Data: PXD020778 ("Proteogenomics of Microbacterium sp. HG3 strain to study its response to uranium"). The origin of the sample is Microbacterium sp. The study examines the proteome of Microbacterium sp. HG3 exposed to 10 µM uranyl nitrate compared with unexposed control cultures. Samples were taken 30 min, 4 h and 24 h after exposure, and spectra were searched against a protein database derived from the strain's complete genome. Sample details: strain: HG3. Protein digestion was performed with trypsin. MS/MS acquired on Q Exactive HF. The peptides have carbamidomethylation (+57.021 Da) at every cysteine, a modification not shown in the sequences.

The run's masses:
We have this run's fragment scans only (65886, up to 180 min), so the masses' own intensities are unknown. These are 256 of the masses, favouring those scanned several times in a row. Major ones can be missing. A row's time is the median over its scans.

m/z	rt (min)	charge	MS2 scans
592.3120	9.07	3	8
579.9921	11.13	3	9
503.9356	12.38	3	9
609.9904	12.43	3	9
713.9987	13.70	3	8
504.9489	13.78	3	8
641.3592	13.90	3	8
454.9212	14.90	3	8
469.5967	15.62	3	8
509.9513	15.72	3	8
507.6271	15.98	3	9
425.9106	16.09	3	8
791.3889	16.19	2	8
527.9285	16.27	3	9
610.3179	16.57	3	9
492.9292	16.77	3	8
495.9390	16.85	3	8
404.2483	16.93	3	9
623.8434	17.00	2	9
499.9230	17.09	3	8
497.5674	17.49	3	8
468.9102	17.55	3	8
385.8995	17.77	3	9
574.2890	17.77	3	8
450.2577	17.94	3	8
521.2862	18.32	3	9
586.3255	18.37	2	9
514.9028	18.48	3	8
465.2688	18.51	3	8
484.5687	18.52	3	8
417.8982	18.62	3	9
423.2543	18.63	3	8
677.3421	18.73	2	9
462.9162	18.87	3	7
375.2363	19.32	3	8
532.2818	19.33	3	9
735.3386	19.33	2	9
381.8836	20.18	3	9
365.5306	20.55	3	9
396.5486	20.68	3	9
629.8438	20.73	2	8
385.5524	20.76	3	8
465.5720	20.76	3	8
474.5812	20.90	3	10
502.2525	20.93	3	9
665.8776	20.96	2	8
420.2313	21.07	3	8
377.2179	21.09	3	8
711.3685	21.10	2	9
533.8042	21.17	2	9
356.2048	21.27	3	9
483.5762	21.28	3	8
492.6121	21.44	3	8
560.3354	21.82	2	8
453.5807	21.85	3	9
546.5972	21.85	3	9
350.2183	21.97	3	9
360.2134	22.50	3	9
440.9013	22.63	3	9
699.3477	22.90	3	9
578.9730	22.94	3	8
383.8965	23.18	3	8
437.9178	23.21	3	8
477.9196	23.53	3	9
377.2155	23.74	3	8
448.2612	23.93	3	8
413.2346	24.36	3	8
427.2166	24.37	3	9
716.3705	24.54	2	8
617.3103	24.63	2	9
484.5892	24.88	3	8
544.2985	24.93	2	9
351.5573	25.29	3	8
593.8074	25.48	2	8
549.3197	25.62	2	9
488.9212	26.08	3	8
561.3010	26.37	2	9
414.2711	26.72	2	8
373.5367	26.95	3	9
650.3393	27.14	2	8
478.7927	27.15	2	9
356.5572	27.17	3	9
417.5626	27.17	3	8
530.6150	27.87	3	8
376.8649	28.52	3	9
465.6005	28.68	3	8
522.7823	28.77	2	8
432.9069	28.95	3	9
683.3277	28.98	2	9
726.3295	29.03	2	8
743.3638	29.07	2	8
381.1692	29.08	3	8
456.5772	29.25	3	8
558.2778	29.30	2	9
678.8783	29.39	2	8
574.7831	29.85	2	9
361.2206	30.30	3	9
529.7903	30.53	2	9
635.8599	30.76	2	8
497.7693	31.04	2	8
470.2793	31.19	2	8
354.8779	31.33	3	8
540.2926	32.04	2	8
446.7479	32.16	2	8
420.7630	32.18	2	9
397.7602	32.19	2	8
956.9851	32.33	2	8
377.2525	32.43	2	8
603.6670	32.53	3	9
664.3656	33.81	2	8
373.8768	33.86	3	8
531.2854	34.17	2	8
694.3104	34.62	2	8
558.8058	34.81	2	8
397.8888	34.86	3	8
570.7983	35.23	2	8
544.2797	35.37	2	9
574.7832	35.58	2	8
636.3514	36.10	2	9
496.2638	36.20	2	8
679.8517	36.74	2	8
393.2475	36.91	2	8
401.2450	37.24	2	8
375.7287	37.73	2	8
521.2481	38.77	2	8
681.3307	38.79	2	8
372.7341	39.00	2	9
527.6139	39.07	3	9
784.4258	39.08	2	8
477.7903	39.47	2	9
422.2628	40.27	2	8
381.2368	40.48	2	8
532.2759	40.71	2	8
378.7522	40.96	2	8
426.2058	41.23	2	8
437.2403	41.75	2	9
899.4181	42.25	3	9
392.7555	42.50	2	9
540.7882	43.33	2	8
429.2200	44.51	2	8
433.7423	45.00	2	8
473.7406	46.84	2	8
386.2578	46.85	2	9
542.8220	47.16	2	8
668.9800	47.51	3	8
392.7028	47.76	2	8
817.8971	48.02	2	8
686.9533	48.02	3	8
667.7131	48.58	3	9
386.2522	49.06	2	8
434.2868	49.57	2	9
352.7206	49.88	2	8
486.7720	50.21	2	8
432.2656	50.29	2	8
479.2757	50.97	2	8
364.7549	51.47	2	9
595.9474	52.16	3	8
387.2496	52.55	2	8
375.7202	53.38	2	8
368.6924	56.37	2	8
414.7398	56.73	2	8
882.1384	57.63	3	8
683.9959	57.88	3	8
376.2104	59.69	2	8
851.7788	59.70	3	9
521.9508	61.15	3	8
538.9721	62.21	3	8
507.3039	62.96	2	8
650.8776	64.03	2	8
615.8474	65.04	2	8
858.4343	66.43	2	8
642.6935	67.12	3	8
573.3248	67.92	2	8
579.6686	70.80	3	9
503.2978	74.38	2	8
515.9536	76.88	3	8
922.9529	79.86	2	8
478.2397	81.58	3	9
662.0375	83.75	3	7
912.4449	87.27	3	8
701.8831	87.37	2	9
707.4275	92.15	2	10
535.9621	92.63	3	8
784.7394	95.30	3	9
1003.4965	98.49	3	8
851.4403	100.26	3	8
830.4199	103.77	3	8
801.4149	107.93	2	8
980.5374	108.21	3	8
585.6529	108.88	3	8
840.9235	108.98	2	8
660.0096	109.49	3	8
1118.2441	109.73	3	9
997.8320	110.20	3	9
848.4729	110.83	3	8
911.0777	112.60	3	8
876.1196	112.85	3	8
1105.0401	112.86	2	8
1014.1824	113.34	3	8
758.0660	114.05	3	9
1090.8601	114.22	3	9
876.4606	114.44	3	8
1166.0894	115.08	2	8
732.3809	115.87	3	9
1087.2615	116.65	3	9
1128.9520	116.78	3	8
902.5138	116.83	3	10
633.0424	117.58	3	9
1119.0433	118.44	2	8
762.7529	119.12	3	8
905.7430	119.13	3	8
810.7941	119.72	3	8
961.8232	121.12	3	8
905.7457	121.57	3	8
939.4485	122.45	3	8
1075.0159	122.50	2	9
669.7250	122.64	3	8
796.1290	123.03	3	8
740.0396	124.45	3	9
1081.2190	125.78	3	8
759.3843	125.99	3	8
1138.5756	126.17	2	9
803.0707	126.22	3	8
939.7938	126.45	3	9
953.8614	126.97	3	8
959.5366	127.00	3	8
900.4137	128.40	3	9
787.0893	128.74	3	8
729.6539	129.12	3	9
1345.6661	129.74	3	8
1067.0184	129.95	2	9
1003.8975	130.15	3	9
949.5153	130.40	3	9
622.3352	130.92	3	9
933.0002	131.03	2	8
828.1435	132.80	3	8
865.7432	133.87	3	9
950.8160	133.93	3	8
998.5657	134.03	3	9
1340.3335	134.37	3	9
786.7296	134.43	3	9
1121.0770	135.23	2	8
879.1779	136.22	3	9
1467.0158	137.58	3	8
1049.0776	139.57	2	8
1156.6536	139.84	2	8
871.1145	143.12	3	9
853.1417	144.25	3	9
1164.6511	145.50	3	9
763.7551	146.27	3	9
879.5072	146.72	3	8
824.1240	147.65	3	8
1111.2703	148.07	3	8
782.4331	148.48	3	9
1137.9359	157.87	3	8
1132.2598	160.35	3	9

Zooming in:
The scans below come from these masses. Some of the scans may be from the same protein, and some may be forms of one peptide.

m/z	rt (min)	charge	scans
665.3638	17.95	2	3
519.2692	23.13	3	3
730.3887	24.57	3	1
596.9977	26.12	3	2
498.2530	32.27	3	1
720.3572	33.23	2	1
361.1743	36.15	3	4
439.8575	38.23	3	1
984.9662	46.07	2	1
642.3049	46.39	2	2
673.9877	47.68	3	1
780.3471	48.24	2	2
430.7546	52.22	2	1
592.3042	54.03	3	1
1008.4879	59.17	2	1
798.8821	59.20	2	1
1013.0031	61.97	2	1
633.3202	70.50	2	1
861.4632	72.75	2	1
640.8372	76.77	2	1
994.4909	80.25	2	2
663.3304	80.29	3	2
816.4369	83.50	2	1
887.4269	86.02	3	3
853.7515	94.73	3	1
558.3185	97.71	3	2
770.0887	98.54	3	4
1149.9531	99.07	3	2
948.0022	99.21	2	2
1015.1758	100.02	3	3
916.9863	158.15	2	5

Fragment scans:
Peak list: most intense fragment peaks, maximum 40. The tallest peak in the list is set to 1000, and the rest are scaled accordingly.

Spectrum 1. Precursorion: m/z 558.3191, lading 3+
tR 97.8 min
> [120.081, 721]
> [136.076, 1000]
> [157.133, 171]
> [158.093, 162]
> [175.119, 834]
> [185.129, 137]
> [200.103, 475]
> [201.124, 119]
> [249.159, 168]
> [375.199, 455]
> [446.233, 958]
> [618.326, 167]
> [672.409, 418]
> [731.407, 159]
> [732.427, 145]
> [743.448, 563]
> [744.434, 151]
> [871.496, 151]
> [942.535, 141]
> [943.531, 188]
Leading candidate: IYGGQVLAQALLAAER
Match confidence: 99%
From: Acyl-CoA thioesterase 2 (F6W70_07915, A0AAD3X4U4, Microbacterium maritypicum)
Annotated peaks:
175.119,y1
375.199,y3
446.233,y4
672.409,y6
743.448,y7
871.496,y8
942.535,y9
618.326,b6
731.407,b7
158.093,y1-NH3
249.159,a2
157.133,internal LA-CO
185.129,internal LA
200.103,internal AQ
136.076,imm. Y

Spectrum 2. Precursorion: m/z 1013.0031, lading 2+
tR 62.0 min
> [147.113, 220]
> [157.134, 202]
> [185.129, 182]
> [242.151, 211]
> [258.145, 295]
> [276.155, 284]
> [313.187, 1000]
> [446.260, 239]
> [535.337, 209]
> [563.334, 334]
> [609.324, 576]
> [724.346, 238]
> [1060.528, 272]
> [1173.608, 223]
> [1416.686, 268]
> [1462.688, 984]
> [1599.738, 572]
Leading candidate: ALQLHGGYGYLQDYGIEK
Match confidence: 90%
From: Acyl-CoA dehydrogenase family protein (PWF71_15120, A0AAJ6AML4, Microbacterium maritypicum)
Annotated peaks:
147.113,y1
276.155,y2
446.260,y4
609.324,y5
724.346,y6
1462.688,y13
1599.738,y14
185.129,b2
313.187,b3
563.334,b5
1060.528,b10
1173.608,b11
1416.686,b13
258.145,y2-H2O
157.134,a2
535.337,a5
242.151,internal LQ

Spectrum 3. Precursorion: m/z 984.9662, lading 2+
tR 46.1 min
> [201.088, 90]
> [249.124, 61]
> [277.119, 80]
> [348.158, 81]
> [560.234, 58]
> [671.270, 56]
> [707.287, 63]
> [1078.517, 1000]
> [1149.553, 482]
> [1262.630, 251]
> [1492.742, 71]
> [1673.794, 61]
Leading candidate: EFAETELAPYAAERDEK
Match confidence: 90%
From: Acyl-CoA dehydrogenase family protein (PWF71_15120, A0AAJ6AML4, Microbacterium maritypicum)
Annotated peaks:
1078.517,y9
1149.553,y10
1262.630,y11
1492.742,y13
277.119,b2
348.158,b3
707.287,b6
560.234,b5-H2O
249.124,a2
201.088,internal AE

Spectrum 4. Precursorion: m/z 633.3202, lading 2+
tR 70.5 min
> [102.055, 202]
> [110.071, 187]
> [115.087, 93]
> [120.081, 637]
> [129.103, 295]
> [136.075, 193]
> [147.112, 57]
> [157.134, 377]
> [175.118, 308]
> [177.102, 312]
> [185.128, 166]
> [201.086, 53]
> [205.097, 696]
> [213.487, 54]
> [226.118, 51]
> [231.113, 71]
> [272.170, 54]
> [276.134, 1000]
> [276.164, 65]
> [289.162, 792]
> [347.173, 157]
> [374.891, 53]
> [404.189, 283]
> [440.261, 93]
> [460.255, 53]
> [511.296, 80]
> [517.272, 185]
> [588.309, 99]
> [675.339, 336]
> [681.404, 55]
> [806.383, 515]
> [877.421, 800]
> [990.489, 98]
Leading candidate: GFAIAMSALN[Deamidated]GGR
Match confidence: 99%
From: Acyl-CoA dehydrogenase family protein (PWF71_15120, A0AAJ6AML4, Microbacterium maritypicum)
Annotated peaks:
175.118,y1
289.162,y3
404.189,y4
517.272,y5
588.309,y6
675.339,y7
806.383,y8
877.421,y9
205.097,b2
276.134,b3
460.255,b5
177.102,a2
157.134,internal AI-CO
185.128,internal AI
120.081,imm. F

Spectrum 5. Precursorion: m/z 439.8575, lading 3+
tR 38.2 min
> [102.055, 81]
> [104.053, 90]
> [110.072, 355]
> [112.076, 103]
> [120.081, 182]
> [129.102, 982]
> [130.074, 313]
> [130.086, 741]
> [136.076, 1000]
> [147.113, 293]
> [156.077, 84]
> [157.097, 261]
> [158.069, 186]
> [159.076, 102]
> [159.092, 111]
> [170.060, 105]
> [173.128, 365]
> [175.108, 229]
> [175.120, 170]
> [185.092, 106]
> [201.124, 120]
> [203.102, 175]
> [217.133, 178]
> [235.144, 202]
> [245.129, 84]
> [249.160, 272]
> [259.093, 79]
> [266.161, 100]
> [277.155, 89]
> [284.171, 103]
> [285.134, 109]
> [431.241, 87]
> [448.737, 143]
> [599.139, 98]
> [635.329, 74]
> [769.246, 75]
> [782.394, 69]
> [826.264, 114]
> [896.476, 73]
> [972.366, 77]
Leading candidate: TGETFSEDEFR
Match confidence: 60%
Annotated peaks:
175.120,y1
159.076,b2
102.055,imm. E
120.081,imm. F

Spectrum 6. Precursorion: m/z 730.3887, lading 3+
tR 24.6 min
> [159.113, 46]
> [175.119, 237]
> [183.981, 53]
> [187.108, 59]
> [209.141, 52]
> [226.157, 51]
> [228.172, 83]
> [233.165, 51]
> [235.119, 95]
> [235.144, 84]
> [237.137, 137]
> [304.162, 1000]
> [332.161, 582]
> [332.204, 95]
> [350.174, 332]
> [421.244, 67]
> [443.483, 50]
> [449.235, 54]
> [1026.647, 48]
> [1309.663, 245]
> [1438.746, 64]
Leading candidate: VSYVKPHGALYNTIARDER
Match confidence: 90%
From: 5-oxoprolinase subunit A (pxpA, A0AAD3ZY45, Microbacterium maritypicum)
Annotated peaks:
175.119,y1
304.162,y2
187.108,b2
350.174,b3
332.161,b3-H2O
159.113,a2
226.157,internal KP
228.172,internal VK
235.119,internal PH

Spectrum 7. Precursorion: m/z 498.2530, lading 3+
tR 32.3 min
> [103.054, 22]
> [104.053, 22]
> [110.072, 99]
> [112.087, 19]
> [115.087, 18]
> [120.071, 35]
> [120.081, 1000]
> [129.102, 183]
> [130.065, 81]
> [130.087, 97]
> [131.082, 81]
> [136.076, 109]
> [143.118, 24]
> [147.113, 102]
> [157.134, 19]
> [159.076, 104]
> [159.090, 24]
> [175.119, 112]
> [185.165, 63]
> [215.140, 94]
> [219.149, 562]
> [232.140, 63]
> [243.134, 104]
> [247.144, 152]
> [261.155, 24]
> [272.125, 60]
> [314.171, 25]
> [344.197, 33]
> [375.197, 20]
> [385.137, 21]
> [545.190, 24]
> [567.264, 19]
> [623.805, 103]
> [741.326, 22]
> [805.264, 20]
Leading candidate: FVIESDDGEIRGR
Match confidence: 90%
Annotated peaks:
175.119,y1
232.140,y2
344.197,y6++
567.264,y10++
623.805,y11++
247.144,b2
219.149,a2
215.140,internal IE-CO
243.134,internal IE
112.087,imm. R-NH3
120.081,imm. F

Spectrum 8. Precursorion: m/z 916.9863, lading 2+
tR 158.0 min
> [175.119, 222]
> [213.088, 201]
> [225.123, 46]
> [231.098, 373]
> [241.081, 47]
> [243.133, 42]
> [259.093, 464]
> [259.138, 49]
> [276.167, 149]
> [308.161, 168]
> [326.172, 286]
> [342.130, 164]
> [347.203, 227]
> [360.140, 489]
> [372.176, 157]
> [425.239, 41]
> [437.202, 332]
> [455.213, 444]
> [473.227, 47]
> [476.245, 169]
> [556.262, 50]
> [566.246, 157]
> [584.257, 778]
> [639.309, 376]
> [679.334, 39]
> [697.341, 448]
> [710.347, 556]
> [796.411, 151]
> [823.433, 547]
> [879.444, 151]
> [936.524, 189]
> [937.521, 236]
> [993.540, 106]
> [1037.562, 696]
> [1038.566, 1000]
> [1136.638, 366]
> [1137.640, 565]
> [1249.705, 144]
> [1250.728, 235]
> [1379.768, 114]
Leading candidate: [Gln->pyro-Glu]-QLTEELVTLLAYEATR
Match confidence: 99%
From: Uracil phosphoribosyltransferase (upp, A0ACD4B8R1, Microbacterium maritypicum)
Annotated peaks:
175.119,y1
276.167,y2
347.203,y3
476.245,y4
639.309,y5
710.347,y6
823.433,y7
936.524,y8
1037.562,y9
1136.638,y10
1249.705,y11
225.123,b2
326.172,b3
455.213,b4
584.257,b5
697.341,b6
796.411,b7
259.138,y2-NH3
308.161,b3-H2O
437.202,b4-H2O
566.246,b5-H2O
679.334,b6-H2O
879.444,b8-H2O
556.262,a5
213.088,internal TE-H2O
231.098,internal TE
241.081,internal EE-H2O
243.133,internal EL
259.093,internal EE
342.130,internal TEE-H2O
360.140,internal TEE
372.176,internal EEL
473.227,internal LTEE

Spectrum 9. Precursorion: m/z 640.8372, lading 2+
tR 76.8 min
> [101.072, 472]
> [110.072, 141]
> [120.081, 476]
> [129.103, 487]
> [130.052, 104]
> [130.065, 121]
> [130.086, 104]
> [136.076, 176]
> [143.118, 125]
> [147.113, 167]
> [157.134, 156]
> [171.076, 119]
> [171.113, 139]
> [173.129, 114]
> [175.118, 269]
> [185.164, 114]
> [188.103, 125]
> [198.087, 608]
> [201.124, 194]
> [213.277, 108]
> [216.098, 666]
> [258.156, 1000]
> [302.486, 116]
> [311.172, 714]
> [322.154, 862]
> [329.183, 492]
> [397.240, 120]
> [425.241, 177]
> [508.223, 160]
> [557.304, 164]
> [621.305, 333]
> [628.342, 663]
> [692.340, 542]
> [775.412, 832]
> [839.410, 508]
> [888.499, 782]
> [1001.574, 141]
Leading candidate: QSILFAIADM[Oxidation]R
Match confidence: 99%
From: Acyl-CoA dehydrogenase family protein (PWF71_15120, A0AAJ6AML4, Microbacterium maritypicum)
Annotated peaks:
175.118,y1
322.154,y2
508.223,y4
621.305,y5
692.340,y6
839.410,y7
216.098,b2
329.183,b3
258.156,y2-CH4SO
557.304,y5-CH4SO
628.342,y6-CH4SO
775.412,y7-CH4SO
888.499,y8-CH4SO
1001.574,y9-CH4SO
198.087,b2-H2O
311.172,b3-H2O
425.241,b4-NH3
101.072,a1
188.103,a2
173.129,internal SI-CO
201.124,internal SI
120.081,imm. F

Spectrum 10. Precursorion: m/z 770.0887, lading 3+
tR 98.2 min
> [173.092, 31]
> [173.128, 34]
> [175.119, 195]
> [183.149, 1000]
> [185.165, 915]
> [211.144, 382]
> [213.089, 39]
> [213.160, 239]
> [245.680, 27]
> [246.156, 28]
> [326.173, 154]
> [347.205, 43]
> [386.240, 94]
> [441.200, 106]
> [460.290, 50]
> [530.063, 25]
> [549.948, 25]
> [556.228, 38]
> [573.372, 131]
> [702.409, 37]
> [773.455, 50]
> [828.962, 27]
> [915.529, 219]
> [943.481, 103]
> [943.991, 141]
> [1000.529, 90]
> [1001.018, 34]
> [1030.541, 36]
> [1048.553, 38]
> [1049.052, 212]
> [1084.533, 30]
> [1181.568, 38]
Leading candidate: VIPLDDDGALRLDAAAELITAR
Match confidence: 99%
Annotated peaks:
175.119,y1
246.156,y2
347.205,y3
460.290,y4
573.372,y5
702.409,y6
773.455,y7
915.529,y9
1030.541,y10
943.481,y18++
1048.553,y20++
213.160,b2
185.165,a2
173.092,internal TA
183.149,internal IP-CO
211.144,internal IP
326.173,internal PLD
441.200,internal PLDD
556.228,internal PLDDD
943.991,y18++ iso1

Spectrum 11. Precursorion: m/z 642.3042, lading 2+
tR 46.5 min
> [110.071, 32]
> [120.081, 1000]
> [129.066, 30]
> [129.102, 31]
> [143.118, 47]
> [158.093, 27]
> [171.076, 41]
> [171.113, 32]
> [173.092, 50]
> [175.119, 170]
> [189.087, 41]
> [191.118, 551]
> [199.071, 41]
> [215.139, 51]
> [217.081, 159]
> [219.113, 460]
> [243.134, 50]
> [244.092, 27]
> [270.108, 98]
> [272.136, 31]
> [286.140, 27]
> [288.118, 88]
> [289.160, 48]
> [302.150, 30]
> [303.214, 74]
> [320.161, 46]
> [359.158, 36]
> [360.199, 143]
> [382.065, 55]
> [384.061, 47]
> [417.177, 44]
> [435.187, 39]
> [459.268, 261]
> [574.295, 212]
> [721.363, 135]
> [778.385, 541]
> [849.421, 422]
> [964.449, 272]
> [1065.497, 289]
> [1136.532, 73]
Leading candidate: FATDAGFDVANR
Match confidence: 99%
From: Acyl-CoA dehydrogenase family protein (PWF71_15120, A0AAJ6AML4, Microbacterium maritypicum)
Annotated peaks:
175.119,y1
289.160,y2
360.199,y3
459.268,y4
574.295,y5
721.363,y6
778.385,y7
849.421,y8
964.449,y9
1065.497,y10
1136.532,y11
219.113,b2
320.161,b3
435.187,b4
158.093,y1-NH3
272.136,y2-NH3
302.150,b3-H2O
417.177,b4-H2O
191.118,a2
129.066,internal AG
143.118,internal VA-CO
171.113,internal VA
173.092,internal AT
189.087,internal TD-CO
199.071,internal TD-H2O
217.081,internal TD
244.092,internal DAG
270.108,internal ATD-H2O
286.140,internal DVA
288.118,internal ATD
359.158,internal ATDA
120.081,imm. F

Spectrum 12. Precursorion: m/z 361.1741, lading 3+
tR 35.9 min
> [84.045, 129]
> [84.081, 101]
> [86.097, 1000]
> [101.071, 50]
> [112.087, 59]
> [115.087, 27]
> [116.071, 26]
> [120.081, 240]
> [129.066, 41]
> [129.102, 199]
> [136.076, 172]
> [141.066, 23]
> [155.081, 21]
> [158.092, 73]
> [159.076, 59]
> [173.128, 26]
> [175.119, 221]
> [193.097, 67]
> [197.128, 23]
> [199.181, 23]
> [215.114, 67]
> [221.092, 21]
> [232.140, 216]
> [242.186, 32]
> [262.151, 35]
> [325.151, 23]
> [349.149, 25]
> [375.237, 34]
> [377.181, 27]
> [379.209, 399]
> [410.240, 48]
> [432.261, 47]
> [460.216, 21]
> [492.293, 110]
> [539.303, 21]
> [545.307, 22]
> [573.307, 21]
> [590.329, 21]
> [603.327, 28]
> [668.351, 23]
Leading candidate: TRQSDDFGR
Match confidence: 35%
From: Flp pilus assembly complex ATPase component TadA (tadA, A0ACD4B920, Microbacterium maritypicum), if the peptide is right
Annotated peaks:
175.119,y1
232.140,y2
379.209,y3
158.092,y1-NH3
215.114,y2-NH3
84.045,imm. Q-NH3
101.071,imm. Q
112.087,imm. R-NH3
120.081,imm. F

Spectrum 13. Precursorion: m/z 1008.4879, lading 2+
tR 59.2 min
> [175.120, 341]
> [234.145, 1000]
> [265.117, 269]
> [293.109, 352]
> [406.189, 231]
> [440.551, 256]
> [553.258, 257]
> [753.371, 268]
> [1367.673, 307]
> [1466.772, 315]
Leading candidate: YEGAEVDGDKVVLSFGDSK isolated at M+1
Match confidence: 90%
Annotated peaks:
234.145,y2
406.189,y4
553.258,y5
753.371,y7
293.109,b2
265.117,a2

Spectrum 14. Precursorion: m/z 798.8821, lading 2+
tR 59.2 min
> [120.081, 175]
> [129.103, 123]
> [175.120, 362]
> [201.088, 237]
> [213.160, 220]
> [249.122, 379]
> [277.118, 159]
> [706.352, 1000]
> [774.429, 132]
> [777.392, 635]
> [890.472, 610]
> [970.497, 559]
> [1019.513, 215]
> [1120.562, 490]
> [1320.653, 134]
Compared with scan 3, the neutral mass is about 372.17 Da lighter. Recurring here: scan 3's b2. Shifted by that mass: that scan's y9 to 706.352 (y6 here), y10 to 777.392 (y7 here), y11 to 890.472 (y8 here), y13 to 1120.562 (y10 here).
Leading candidate: EFAETELAPYAAER
Match confidence: 99%
From: Acyl-CoA dehydrogenase family protein (PWF71_15120, A0AAJ6AML4, Microbacterium maritypicum)
Annotated peaks:
175.120,y1
706.352,y6
777.392,y7
890.472,y8
1019.513,y9
1120.562,y10
1320.653,y12
277.118,b2
249.122,a2
201.088,internal AE
120.081,imm. F

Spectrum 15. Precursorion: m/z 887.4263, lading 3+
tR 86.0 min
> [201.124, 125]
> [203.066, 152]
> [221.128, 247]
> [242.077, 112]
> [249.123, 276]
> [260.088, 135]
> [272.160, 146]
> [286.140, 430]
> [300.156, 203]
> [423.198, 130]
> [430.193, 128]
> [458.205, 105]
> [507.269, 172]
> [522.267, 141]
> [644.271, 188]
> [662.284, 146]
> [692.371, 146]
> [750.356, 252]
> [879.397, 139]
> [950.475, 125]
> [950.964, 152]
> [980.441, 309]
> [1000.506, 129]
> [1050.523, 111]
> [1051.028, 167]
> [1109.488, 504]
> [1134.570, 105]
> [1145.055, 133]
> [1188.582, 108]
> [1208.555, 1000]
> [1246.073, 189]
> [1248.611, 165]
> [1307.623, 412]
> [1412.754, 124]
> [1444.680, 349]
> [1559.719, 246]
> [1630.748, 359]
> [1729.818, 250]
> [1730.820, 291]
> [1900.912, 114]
Leading candidate: VADSGMTVAVVADHVVETENEFNAR
Match confidence: 99%
Annotated peaks:
507.269,y4
750.356,y6
879.397,y7
980.441,y8
1109.488,y9
1208.555,y10
1307.623,y11
1444.680,y12
1559.719,y13
1630.748,y14
1729.818,y15
950.475,y17++
1050.523,y19++
286.140,b3
430.193,b5
662.284,b7
644.271,b7-H2O
201.124,internal TV
203.066,internal DS
242.077,internal DSG-H2O
260.088,internal DSG
272.160,internal TVA
423.198,internal VADH
1051.028,y19++ iso1
1730.820,y15 iso1

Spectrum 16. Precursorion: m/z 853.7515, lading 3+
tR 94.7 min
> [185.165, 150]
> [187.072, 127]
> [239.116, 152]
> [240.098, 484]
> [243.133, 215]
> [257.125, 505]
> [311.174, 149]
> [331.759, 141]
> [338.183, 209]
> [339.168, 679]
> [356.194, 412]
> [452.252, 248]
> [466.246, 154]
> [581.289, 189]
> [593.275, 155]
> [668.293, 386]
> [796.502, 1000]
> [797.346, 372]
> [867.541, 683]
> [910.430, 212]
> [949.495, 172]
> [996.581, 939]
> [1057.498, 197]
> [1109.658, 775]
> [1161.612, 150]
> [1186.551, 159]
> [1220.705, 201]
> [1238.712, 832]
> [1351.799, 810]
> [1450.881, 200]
Leading candidate: YLDLRPVTSDVDGAFLESDFGSR
Match confidence: 90%
Annotated peaks:
466.246,y4
668.293,y6
797.346,y7
910.430,y8
1057.498,y9
593.275,y11++
Probably mixed in: QQVIELEAPLAQLVR/2 at m/z 853.99, with b2 257.125, b3 356.194, y7 796.502, y8 867.541, y9 996.581, y11 1238.712, y12 1351.799

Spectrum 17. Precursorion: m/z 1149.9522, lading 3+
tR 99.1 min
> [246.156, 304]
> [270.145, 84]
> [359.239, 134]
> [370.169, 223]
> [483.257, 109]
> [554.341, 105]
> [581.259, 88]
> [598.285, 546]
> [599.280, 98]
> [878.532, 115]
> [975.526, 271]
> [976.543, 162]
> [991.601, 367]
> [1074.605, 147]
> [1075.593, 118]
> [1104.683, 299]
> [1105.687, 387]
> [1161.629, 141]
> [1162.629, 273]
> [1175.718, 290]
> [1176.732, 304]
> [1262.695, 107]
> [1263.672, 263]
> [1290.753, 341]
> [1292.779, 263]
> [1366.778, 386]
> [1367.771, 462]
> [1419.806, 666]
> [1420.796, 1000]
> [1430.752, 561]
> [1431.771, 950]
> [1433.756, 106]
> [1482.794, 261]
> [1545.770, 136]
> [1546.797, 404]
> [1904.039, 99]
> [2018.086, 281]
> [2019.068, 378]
Leading candidate: no peptide assigned

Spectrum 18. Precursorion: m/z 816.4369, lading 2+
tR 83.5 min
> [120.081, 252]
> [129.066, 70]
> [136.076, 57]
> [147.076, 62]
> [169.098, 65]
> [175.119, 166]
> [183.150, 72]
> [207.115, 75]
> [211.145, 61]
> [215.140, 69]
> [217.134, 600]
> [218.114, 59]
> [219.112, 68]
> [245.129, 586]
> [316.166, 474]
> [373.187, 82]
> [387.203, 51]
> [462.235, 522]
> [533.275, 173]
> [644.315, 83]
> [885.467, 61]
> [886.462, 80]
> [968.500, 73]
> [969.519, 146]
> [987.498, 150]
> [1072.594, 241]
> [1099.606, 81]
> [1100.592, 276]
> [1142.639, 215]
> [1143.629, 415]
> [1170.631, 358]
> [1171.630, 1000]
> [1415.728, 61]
Leading candidate: RMLQDAGITIAPFAGA
Match confidence: 90%
From: 5-oxoprolinase subunit A (pxpA, A0AAD3ZY45, Microbacterium maritypicum)
Annotated peaks:
147.076,y2
218.114,y3
462.235,y5
533.275,y6
644.315,b5
885.467,b8
1099.606,b10
1170.631,b11
129.066,y2-H2O
968.500,b9-H2O
1142.639,a11
316.166,internal APF
373.187,internal PFAG
387.203,internal APFA
120.081,imm. F

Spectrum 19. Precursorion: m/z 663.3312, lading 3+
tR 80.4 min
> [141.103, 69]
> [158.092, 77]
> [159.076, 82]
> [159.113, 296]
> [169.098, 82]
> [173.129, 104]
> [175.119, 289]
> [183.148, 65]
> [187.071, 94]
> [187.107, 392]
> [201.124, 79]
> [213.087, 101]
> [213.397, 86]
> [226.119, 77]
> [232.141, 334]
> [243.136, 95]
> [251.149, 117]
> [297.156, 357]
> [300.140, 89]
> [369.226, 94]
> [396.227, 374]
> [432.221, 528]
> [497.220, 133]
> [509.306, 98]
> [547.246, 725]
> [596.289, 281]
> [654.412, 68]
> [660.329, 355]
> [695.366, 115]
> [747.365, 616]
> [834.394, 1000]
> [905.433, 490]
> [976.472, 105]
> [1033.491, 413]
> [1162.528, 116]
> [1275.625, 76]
Leading candidate: VSMPAGAVLEGAASSIDAEGR
Match confidence: 99%
Annotated peaks:
175.119,y1
232.141,y2
432.221,y4
547.246,y5
660.329,y6
747.365,y7
834.394,y8
905.433,y9
976.472,y10
1033.491,y11
1162.528,y12
1275.625,y13
187.107,b2
158.092,y1-NH3
169.098,b2-H2O
300.140,b3-H2O
596.289,b7-H2O
159.113,a2
159.076,internal AS
173.129,internal SI-CO
187.071,internal EG
201.124,internal SI
226.119,internal PAG
243.136,internal LE
297.156,internal PAGA
396.227,internal PAGAV
509.306,internal PAGAVL

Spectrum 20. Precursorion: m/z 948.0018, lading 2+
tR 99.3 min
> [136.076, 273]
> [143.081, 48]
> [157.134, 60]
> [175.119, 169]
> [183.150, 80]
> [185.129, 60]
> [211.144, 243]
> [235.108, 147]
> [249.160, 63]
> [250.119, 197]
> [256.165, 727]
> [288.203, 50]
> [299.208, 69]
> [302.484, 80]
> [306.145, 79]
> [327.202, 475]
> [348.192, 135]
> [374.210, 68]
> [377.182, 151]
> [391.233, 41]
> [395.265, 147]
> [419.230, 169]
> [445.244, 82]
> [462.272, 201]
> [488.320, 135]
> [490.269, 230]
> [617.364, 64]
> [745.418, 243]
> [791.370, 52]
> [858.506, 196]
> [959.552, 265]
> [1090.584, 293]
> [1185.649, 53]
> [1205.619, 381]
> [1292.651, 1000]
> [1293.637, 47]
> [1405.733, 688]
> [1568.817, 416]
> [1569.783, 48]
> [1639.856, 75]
Leading candidate: AALAYLSDMTIQESILR
Match confidence: 99%
From: Acyl-CoA thioesterase 2 (F6W70_07915, A0AAD3X4U4, Microbacterium maritypicum)
Annotated peaks:
175.119,y1
288.203,y2
488.320,y4
617.364,y5
745.418,y6
858.506,y7
959.552,y8
1090.584,y9
1205.619,y10
1292.651,y11
1405.733,y12
143.081,b2
256.165,b3
327.202,b4
490.269,b5
299.208,a4
462.272,a5
157.134,internal AL-CO
185.129,internal AL
235.108,internal AY
348.192,internal LAY
419.230,internal ALAY
136.076,imm. Y

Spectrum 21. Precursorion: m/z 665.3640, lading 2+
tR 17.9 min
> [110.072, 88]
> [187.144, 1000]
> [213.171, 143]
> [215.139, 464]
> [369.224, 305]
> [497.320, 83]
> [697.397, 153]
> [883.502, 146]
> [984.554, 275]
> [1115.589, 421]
Leading candidate: TIMTSVAEKPPR
Match confidence: 99%
Annotated peaks:
369.224,y3
497.320,y4
697.397,y6
883.502,y8
984.554,y9
1115.589,y10
215.139,b2
187.144,a2

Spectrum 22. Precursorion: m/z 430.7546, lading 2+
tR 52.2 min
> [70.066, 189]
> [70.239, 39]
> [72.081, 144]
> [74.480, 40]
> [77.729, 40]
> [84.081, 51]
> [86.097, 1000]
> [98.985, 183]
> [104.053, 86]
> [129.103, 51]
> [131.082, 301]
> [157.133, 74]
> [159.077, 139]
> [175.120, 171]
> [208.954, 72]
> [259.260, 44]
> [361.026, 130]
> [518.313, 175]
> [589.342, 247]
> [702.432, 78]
Leading candidate: SALAMVLR
Match confidence: 99%
From: DnaJ domain-containing protein (F6W70_00195, A0AAD3X294, Microbacterium maritypicum)
Annotated peaks:
175.120,y1
518.313,y4
702.432,y6
159.077,b2
131.082,a2
72.081,imm. V
86.097,imm. L/I
104.053,imm. M

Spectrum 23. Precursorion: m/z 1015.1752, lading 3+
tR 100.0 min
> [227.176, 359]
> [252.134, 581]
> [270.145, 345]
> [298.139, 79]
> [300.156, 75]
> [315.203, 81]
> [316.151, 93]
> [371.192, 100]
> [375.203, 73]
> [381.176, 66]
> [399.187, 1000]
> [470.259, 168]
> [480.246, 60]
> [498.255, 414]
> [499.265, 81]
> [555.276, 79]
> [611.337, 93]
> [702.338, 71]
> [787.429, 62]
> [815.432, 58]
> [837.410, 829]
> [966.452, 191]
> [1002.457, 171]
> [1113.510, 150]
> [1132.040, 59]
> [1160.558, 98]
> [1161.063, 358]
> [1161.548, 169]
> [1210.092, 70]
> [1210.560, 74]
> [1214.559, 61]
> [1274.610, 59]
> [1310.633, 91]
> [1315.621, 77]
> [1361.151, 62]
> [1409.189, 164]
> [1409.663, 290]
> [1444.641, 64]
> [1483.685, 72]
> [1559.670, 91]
Leading candidate: LLPTAEVGFLGMVRDETTFEPTTYAER
Match confidence: 99%
From: Uracil phosphoribosyltransferase (upp, A0ACD4B8R1, Microbacterium maritypicum)
Annotated peaks:
375.203,y3
837.410,y7
966.452,y8
1113.510,y9
1214.559,y10
1315.621,y11
1444.641,y12
1559.670,y13
1132.040,y19++
1160.558,y20++
1210.092,y21++
1274.610,y22++
1409.189,y25++
227.176,b2
252.134,internal PTA-H2O
270.145,internal PTA
300.156,internal AEV
399.187,internal PTAE
498.255,internal PTAEV
555.276,internal PTAEVG

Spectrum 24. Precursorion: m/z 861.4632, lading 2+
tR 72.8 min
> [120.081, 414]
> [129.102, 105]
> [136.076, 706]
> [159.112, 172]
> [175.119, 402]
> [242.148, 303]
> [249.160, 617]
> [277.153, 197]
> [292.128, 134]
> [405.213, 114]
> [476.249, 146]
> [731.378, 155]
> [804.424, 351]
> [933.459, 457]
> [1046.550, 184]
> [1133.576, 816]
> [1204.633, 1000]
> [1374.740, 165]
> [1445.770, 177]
Leading candidate: IYAGLASIEDTTALQR
Match confidence: 90%
Annotated peaks:
175.119,y1
804.424,y7
933.459,y8
1046.550,y9
1133.576,y10
1204.633,y11
1374.740,y13
1445.770,y14
277.153,b2
405.213,b4
249.160,a2
242.148,internal LQ
292.128,internal YAG
136.076,imm. Y

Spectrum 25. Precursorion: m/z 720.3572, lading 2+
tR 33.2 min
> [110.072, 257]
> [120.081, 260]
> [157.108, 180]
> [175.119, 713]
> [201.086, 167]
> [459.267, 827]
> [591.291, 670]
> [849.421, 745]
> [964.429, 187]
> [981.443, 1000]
Compared with scan 11, the neutral mass is about 156.11 Da heavier. Shared peaks include that scan's y1, y4 and y8. Shifted by that mass: scan 11's b4 to 591.291 (b5 here).
Leading candidate: RFATDAGFDVANR
Match confidence: 90%
From: Acyl-CoA dehydrogenase family protein (PWF71_15120, A0AAJ6AML4, Microbacterium maritypicum)
Annotated peaks:
175.119,y1
459.267,y4
849.421,y8
591.291,b5
981.443,b9
157.108,y1-H2O
120.081,imm. F

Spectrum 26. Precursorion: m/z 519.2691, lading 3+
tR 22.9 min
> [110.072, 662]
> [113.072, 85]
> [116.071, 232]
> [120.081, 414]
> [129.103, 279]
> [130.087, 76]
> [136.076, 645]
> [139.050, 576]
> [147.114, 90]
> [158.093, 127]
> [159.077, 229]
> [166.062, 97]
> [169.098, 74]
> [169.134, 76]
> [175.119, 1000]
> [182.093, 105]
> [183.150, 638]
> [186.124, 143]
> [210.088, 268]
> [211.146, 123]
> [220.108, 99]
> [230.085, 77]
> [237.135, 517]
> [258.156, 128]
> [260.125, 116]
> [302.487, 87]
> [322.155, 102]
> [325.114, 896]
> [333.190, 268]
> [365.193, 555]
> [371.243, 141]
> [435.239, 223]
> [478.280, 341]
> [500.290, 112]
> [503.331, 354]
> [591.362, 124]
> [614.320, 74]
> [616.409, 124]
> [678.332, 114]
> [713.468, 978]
Leading candidate: VHQILEGTNEIM[Oxidation]R
Match confidence: 99%
From: Acyl-CoA dehydrogenase family protein (PWF71_15120, A0AAJ6AML4, Microbacterium maritypicum)
Annotated peaks:
175.119,y1
322.155,y2
435.239,y3
237.135,b2
365.193,b3
478.280,b4
591.362,b5
158.093,y1-NH3
258.156,y2-CH4SO
371.243,y3-CH4SO
110.072,imm. H

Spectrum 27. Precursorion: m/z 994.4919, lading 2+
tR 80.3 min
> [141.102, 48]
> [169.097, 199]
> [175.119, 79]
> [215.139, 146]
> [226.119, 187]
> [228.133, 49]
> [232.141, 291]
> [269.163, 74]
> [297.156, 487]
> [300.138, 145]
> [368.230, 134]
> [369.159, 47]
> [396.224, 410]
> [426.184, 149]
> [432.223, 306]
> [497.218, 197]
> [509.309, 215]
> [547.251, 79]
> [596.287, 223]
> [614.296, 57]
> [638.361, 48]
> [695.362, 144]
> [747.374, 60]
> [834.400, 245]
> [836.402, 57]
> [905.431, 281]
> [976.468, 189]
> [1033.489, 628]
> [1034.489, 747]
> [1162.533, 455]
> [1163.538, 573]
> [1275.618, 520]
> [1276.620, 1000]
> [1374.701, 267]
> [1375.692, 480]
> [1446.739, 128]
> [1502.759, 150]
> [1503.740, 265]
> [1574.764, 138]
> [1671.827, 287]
Same neutral mass as scan 19, in a different charge state and at about the same time. Recurring here: scan 19's y5, y7, y8, y9, y10, y11, y12 and y13.
Leading candidate: VSMPAGAVLEGAASSIDAEGR
Match confidence: 99%
Annotated peaks:
175.119,y1
232.141,y2
432.223,y4
547.251,y5
747.374,y7
834.400,y8
905.431,y9
976.468,y10
1033.489,y11
1162.533,y12
1275.618,y13
1374.701,y14
1502.759,y16
614.296,b7
169.097,b2-H2O
300.138,b3-H2O
596.287,b7-H2O
695.362,b8-H2O
226.119,internal PAG
228.133,internal GAV
297.156,internal PAGA
396.224,internal PAGAV
509.309,internal PAGAVL
1034.489,y11 iso1
1163.538,y12 iso1

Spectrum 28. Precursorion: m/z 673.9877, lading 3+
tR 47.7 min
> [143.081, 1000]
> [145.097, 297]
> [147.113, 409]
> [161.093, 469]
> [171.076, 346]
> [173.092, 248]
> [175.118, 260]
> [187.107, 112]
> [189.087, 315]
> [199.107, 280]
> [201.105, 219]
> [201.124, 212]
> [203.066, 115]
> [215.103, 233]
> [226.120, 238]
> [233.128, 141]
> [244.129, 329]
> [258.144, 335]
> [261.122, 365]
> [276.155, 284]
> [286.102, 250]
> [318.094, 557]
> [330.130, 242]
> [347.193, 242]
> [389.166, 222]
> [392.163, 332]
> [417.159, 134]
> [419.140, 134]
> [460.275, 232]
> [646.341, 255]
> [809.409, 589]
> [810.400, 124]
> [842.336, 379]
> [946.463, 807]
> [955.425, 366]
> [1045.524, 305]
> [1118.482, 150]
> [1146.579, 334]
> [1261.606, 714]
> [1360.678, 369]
Leading candidate: AATSDDVVDTVHYGELAEK
Match confidence: 99%
Annotated peaks:
147.113,y1
276.155,y2
347.193,y3
460.275,y4
646.341,y6
809.409,y7
946.463,y8
1045.524,y9
1146.579,y10
1261.606,y11
1360.678,y12
143.081,b2
244.129,b3
258.144,y2-H2O
226.120,b3-H2O
145.097,internal AT-CO
161.093,internal TS-CO
171.076,internal TS-H2O
173.092,internal AT
187.107,internal DV-CO
189.087,internal TS
201.124,internal TV
203.066,internal SD
215.103,internal DV
318.094,internal SDD
330.130,internal DDV
417.159,internal SDDV
419.140,internal TSDD

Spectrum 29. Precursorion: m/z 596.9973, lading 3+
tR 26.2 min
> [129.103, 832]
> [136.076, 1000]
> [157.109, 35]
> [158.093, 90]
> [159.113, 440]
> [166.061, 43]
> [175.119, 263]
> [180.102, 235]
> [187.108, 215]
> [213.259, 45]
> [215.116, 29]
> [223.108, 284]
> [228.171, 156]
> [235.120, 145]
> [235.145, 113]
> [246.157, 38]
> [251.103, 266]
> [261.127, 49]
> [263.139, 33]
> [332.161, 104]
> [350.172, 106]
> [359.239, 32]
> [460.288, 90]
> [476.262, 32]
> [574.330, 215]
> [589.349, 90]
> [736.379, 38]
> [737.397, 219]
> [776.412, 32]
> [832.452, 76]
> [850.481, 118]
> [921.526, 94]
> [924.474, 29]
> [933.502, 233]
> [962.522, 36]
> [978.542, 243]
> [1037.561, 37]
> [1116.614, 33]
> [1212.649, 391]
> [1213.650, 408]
Relative to scan 6, this peptide measures about 400.17 Da lighter. Shared peaks include that scan's b2, b3 and y1.
Leading candidate: VSYVKPHGALYNTIAR
Match confidence: 99%
From: 5-oxoprolinase subunit A (pxpA, A0AAD3ZY45, Microbacterium maritypicum)
Annotated peaks:
175.119,y1
246.157,y2
359.239,y3
460.288,y4
574.330,y5
737.397,y6
850.481,y7
921.526,y8
978.542,y9
1212.649,y11
187.108,b2
350.172,b3
157.109,y1-H2O
158.093,y1-NH3
332.161,b3-H2O
159.113,a2
223.108,internal SY-CO
228.171,internal VK
235.120,internal PH
235.145,internal YV-CO
251.103,internal SY
263.139,internal YV
476.262,internal PHGAL
136.076,imm. Y
1213.650,y11 iso1

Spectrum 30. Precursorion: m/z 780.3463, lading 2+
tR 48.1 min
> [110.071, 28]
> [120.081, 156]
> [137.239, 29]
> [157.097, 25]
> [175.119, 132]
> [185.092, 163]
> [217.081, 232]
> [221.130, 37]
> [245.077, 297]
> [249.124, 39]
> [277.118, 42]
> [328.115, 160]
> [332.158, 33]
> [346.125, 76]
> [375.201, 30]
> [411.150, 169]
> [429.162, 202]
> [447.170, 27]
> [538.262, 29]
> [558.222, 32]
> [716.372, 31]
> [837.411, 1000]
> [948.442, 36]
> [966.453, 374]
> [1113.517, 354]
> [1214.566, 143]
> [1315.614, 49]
Against scan 23, the neutral mass is about 1483.83 Da lighter. The peaks in common include that scan's y3, y7, y8, y9, y10 and y11.
Leading candidate: DETTFEPTTYAER
Match confidence: 99%
From: Uracil phosphoribosyltransferase (upp, A0ACD4B8R1, Microbacterium maritypicum)
Annotated peaks:
175.119,y1
375.201,y3
538.262,y4
837.411,y7
966.453,y8
1113.517,y9
1214.566,y10
1315.614,y11
245.077,b2
346.125,b3
447.170,b4
948.442,y8-H2O
328.115,b3-H2O
429.162,b4-H2O
217.081,a2
221.130,internal TF-CO
249.124,internal TF
277.118,internal FE
120.081,imm. F

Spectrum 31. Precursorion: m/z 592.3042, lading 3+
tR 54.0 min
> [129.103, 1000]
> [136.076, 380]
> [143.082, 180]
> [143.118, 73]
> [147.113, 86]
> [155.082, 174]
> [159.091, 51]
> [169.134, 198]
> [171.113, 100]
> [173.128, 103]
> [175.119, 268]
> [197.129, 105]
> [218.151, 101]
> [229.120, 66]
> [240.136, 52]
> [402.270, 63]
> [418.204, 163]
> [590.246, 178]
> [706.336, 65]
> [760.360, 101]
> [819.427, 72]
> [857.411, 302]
Leading candidate: LDEKGYIVPGLGDAGDR
Match confidence: 99%
From: Uracil phosphoribosyltransferase (upp, A0ACD4B8R1, Microbacterium maritypicum)
Annotated peaks:
175.119,y1
418.204,y4
590.246,y6
760.360,y8
857.411,y9
229.120,b2
706.336,b6
819.427,b7
143.118,internal GL-CO
155.082,internal PG
169.134,internal VP-CO
171.113,internal GL
197.129,internal VP
136.076,imm. Y

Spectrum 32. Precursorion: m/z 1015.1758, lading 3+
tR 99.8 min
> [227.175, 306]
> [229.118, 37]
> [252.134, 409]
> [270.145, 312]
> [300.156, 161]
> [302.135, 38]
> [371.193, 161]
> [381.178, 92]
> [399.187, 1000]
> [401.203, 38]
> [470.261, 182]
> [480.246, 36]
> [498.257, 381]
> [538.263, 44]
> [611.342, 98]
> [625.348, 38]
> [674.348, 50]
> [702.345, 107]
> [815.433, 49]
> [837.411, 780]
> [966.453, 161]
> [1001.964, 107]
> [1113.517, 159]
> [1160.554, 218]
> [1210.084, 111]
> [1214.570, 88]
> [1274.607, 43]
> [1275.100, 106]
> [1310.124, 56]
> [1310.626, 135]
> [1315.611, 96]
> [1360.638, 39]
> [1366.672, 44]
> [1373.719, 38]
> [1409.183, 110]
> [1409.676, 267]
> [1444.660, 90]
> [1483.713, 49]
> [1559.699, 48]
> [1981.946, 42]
The same precursor as scan 23 and at about the same time. Shared peaks include scan 23's y10, y11, y12, y13, y20++, y21++, y22++ and y25++.
Leading candidate: LLPTAEVGFLGMVRDETTFEPTTYAER
Match confidence: 99%
From: Uracil phosphoribosyltransferase (upp, A0ACD4B8R1, Microbacterium maritypicum)
Annotated peaks:
538.263,y4
837.411,y7
966.453,y8
1113.517,y9
1214.570,y10
1315.611,y11
1444.660,y12
1559.699,y13
1001.964,y17++
1160.554,y20++
1210.084,y21++
1274.607,y22++
1310.124,y23++
1360.638,y24++
1409.183,y25++
227.175,b2
252.134,internal PTA-H2O
270.145,internal PTA
300.156,internal AEV
302.135,internal TAE
399.187,internal PTAE
401.203,internal TAEV
498.257,internal PTAEV
1275.100,y22++ iso1
1310.626,y23++ iso1
1409.676,y25++ iso1

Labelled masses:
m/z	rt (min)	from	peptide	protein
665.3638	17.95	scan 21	TIMTSVAEKPPR	-
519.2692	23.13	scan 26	VHQILEGTNEIM[Oxidation]R	Acyl-CoA dehydrogenase family protein (A0AAJ6AML4)
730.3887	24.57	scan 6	VSYVKPHGALYNTIARDER	pxpA
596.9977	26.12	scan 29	VSYVKPHGALYNTIAR	pxpA
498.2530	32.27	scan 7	FVIESDDGEIRGR	-
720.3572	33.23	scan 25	RFATDAGFDVANR	Acyl-CoA dehydrogenase family protein (A0AAJ6AML4)
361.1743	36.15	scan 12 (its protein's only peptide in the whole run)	TRQSDDFGR (only a guess)	tadA, if the peptide is right (rests on one peptide)
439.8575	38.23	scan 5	TGETFSEDEFR (uncertain)	-
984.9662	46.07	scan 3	EFAETELAPYAAERDEK	Acyl-CoA dehydrogenase family protein (A0AAJ6AML4)
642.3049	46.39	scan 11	FATDAGFDVANR	Acyl-CoA dehydrogenase family protein (A0AAJ6AML4)
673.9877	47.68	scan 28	AATSDDVVDTVHYGELAEK	-
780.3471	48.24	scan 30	DETTFEPTTYAER	upp
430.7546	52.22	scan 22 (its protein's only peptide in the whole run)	SALAMVLR	DnaJ domain-containing protein (A0AAD3X294) (rests on one peptide)
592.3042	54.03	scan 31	LDEKGYIVPGLGDAGDR	upp
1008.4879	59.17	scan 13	YEGAEVDGDKVVLSFGDSK isolated at M+1	-
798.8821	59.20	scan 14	EFAETELAPYAAER	Acyl-CoA dehydrogenase family protein (A0AAJ6AML4)
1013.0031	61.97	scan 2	ALQLHGGYGYLQDYGIEK	Acyl-CoA dehydrogenase family protein (A0AAJ6AML4)
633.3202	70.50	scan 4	GFAIAMSALN[Deamidated]GGR	Acyl-CoA dehydrogenase family protein (A0AAJ6AML4)
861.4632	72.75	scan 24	IYAGLASIEDTTALQR	-
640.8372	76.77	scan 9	QSILFAIADM[Oxidation]R	Acyl-CoA dehydrogenase family protein (A0AAJ6AML4)
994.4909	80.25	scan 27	VSMPAGAVLEGAASSIDAEGR	-
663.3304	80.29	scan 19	VSMPAGAVLEGAASSIDAEGR	-
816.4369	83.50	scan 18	RMLQDAGITIAPFAGA	pxpA
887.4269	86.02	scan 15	VADSGMTVAVVADHVVETENEFNAR	-
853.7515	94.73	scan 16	YLDLRPVTSDVDGAFLESDFGSR	-
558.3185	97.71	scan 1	IYGGQVLAQALLAAER	Acyl-CoA thioesterase 2 (A0AAD3X4U4)
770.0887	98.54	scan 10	VIPLDDDGALRLDAAAELITAR	-
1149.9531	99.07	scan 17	unknown	-
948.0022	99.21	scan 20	AALAYLSDMTIQESILR	Acyl-CoA thioesterase 2 (A0AAD3X4U4)
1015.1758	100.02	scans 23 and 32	LLPTAEVGFLGMVRDETTFEPTTYAER	upp
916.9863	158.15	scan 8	[Gln->pyro-Glu]-QLTEELVTLLAYEATR	upp

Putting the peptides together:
- Scans 1 and 20: 2 peptides of Acyl-CoA thioesterase 2 (F6W70_07915, A0AAD3X4U4, Microbacterium maritypicum). These scans cover residues 44-59 and 204-220 of its 296 residues.
- Scans 2, 3, 4, 9, 11, 14, 25 and 26: 8 peptides of Acyl-CoA dehydrogenase family protein (PWF71_15120, A0AAJ6AML4, Microbacterium maritypicum). These scans cover residues 22-38, 233-245, 281-291, 324-354 and 361-373 of its 401 residues.
- Scans 6, 18 and 29: 3 peptides of 5-oxoprolinase subunit A (pxpA, A0AAD3ZY45, Microbacterium maritypicum). These scans cover residues 106-124 and 239-254 of its 255 residues.
- Scans 8, 23, 30, 31 and 32: 4 peptides of Uracil phosphoribosyltransferase (upp, A0ACD4B8R1, Microbacterium maritypicum). These scans cover residues 30-45, 90-116 and 189-205 of its 210 residues.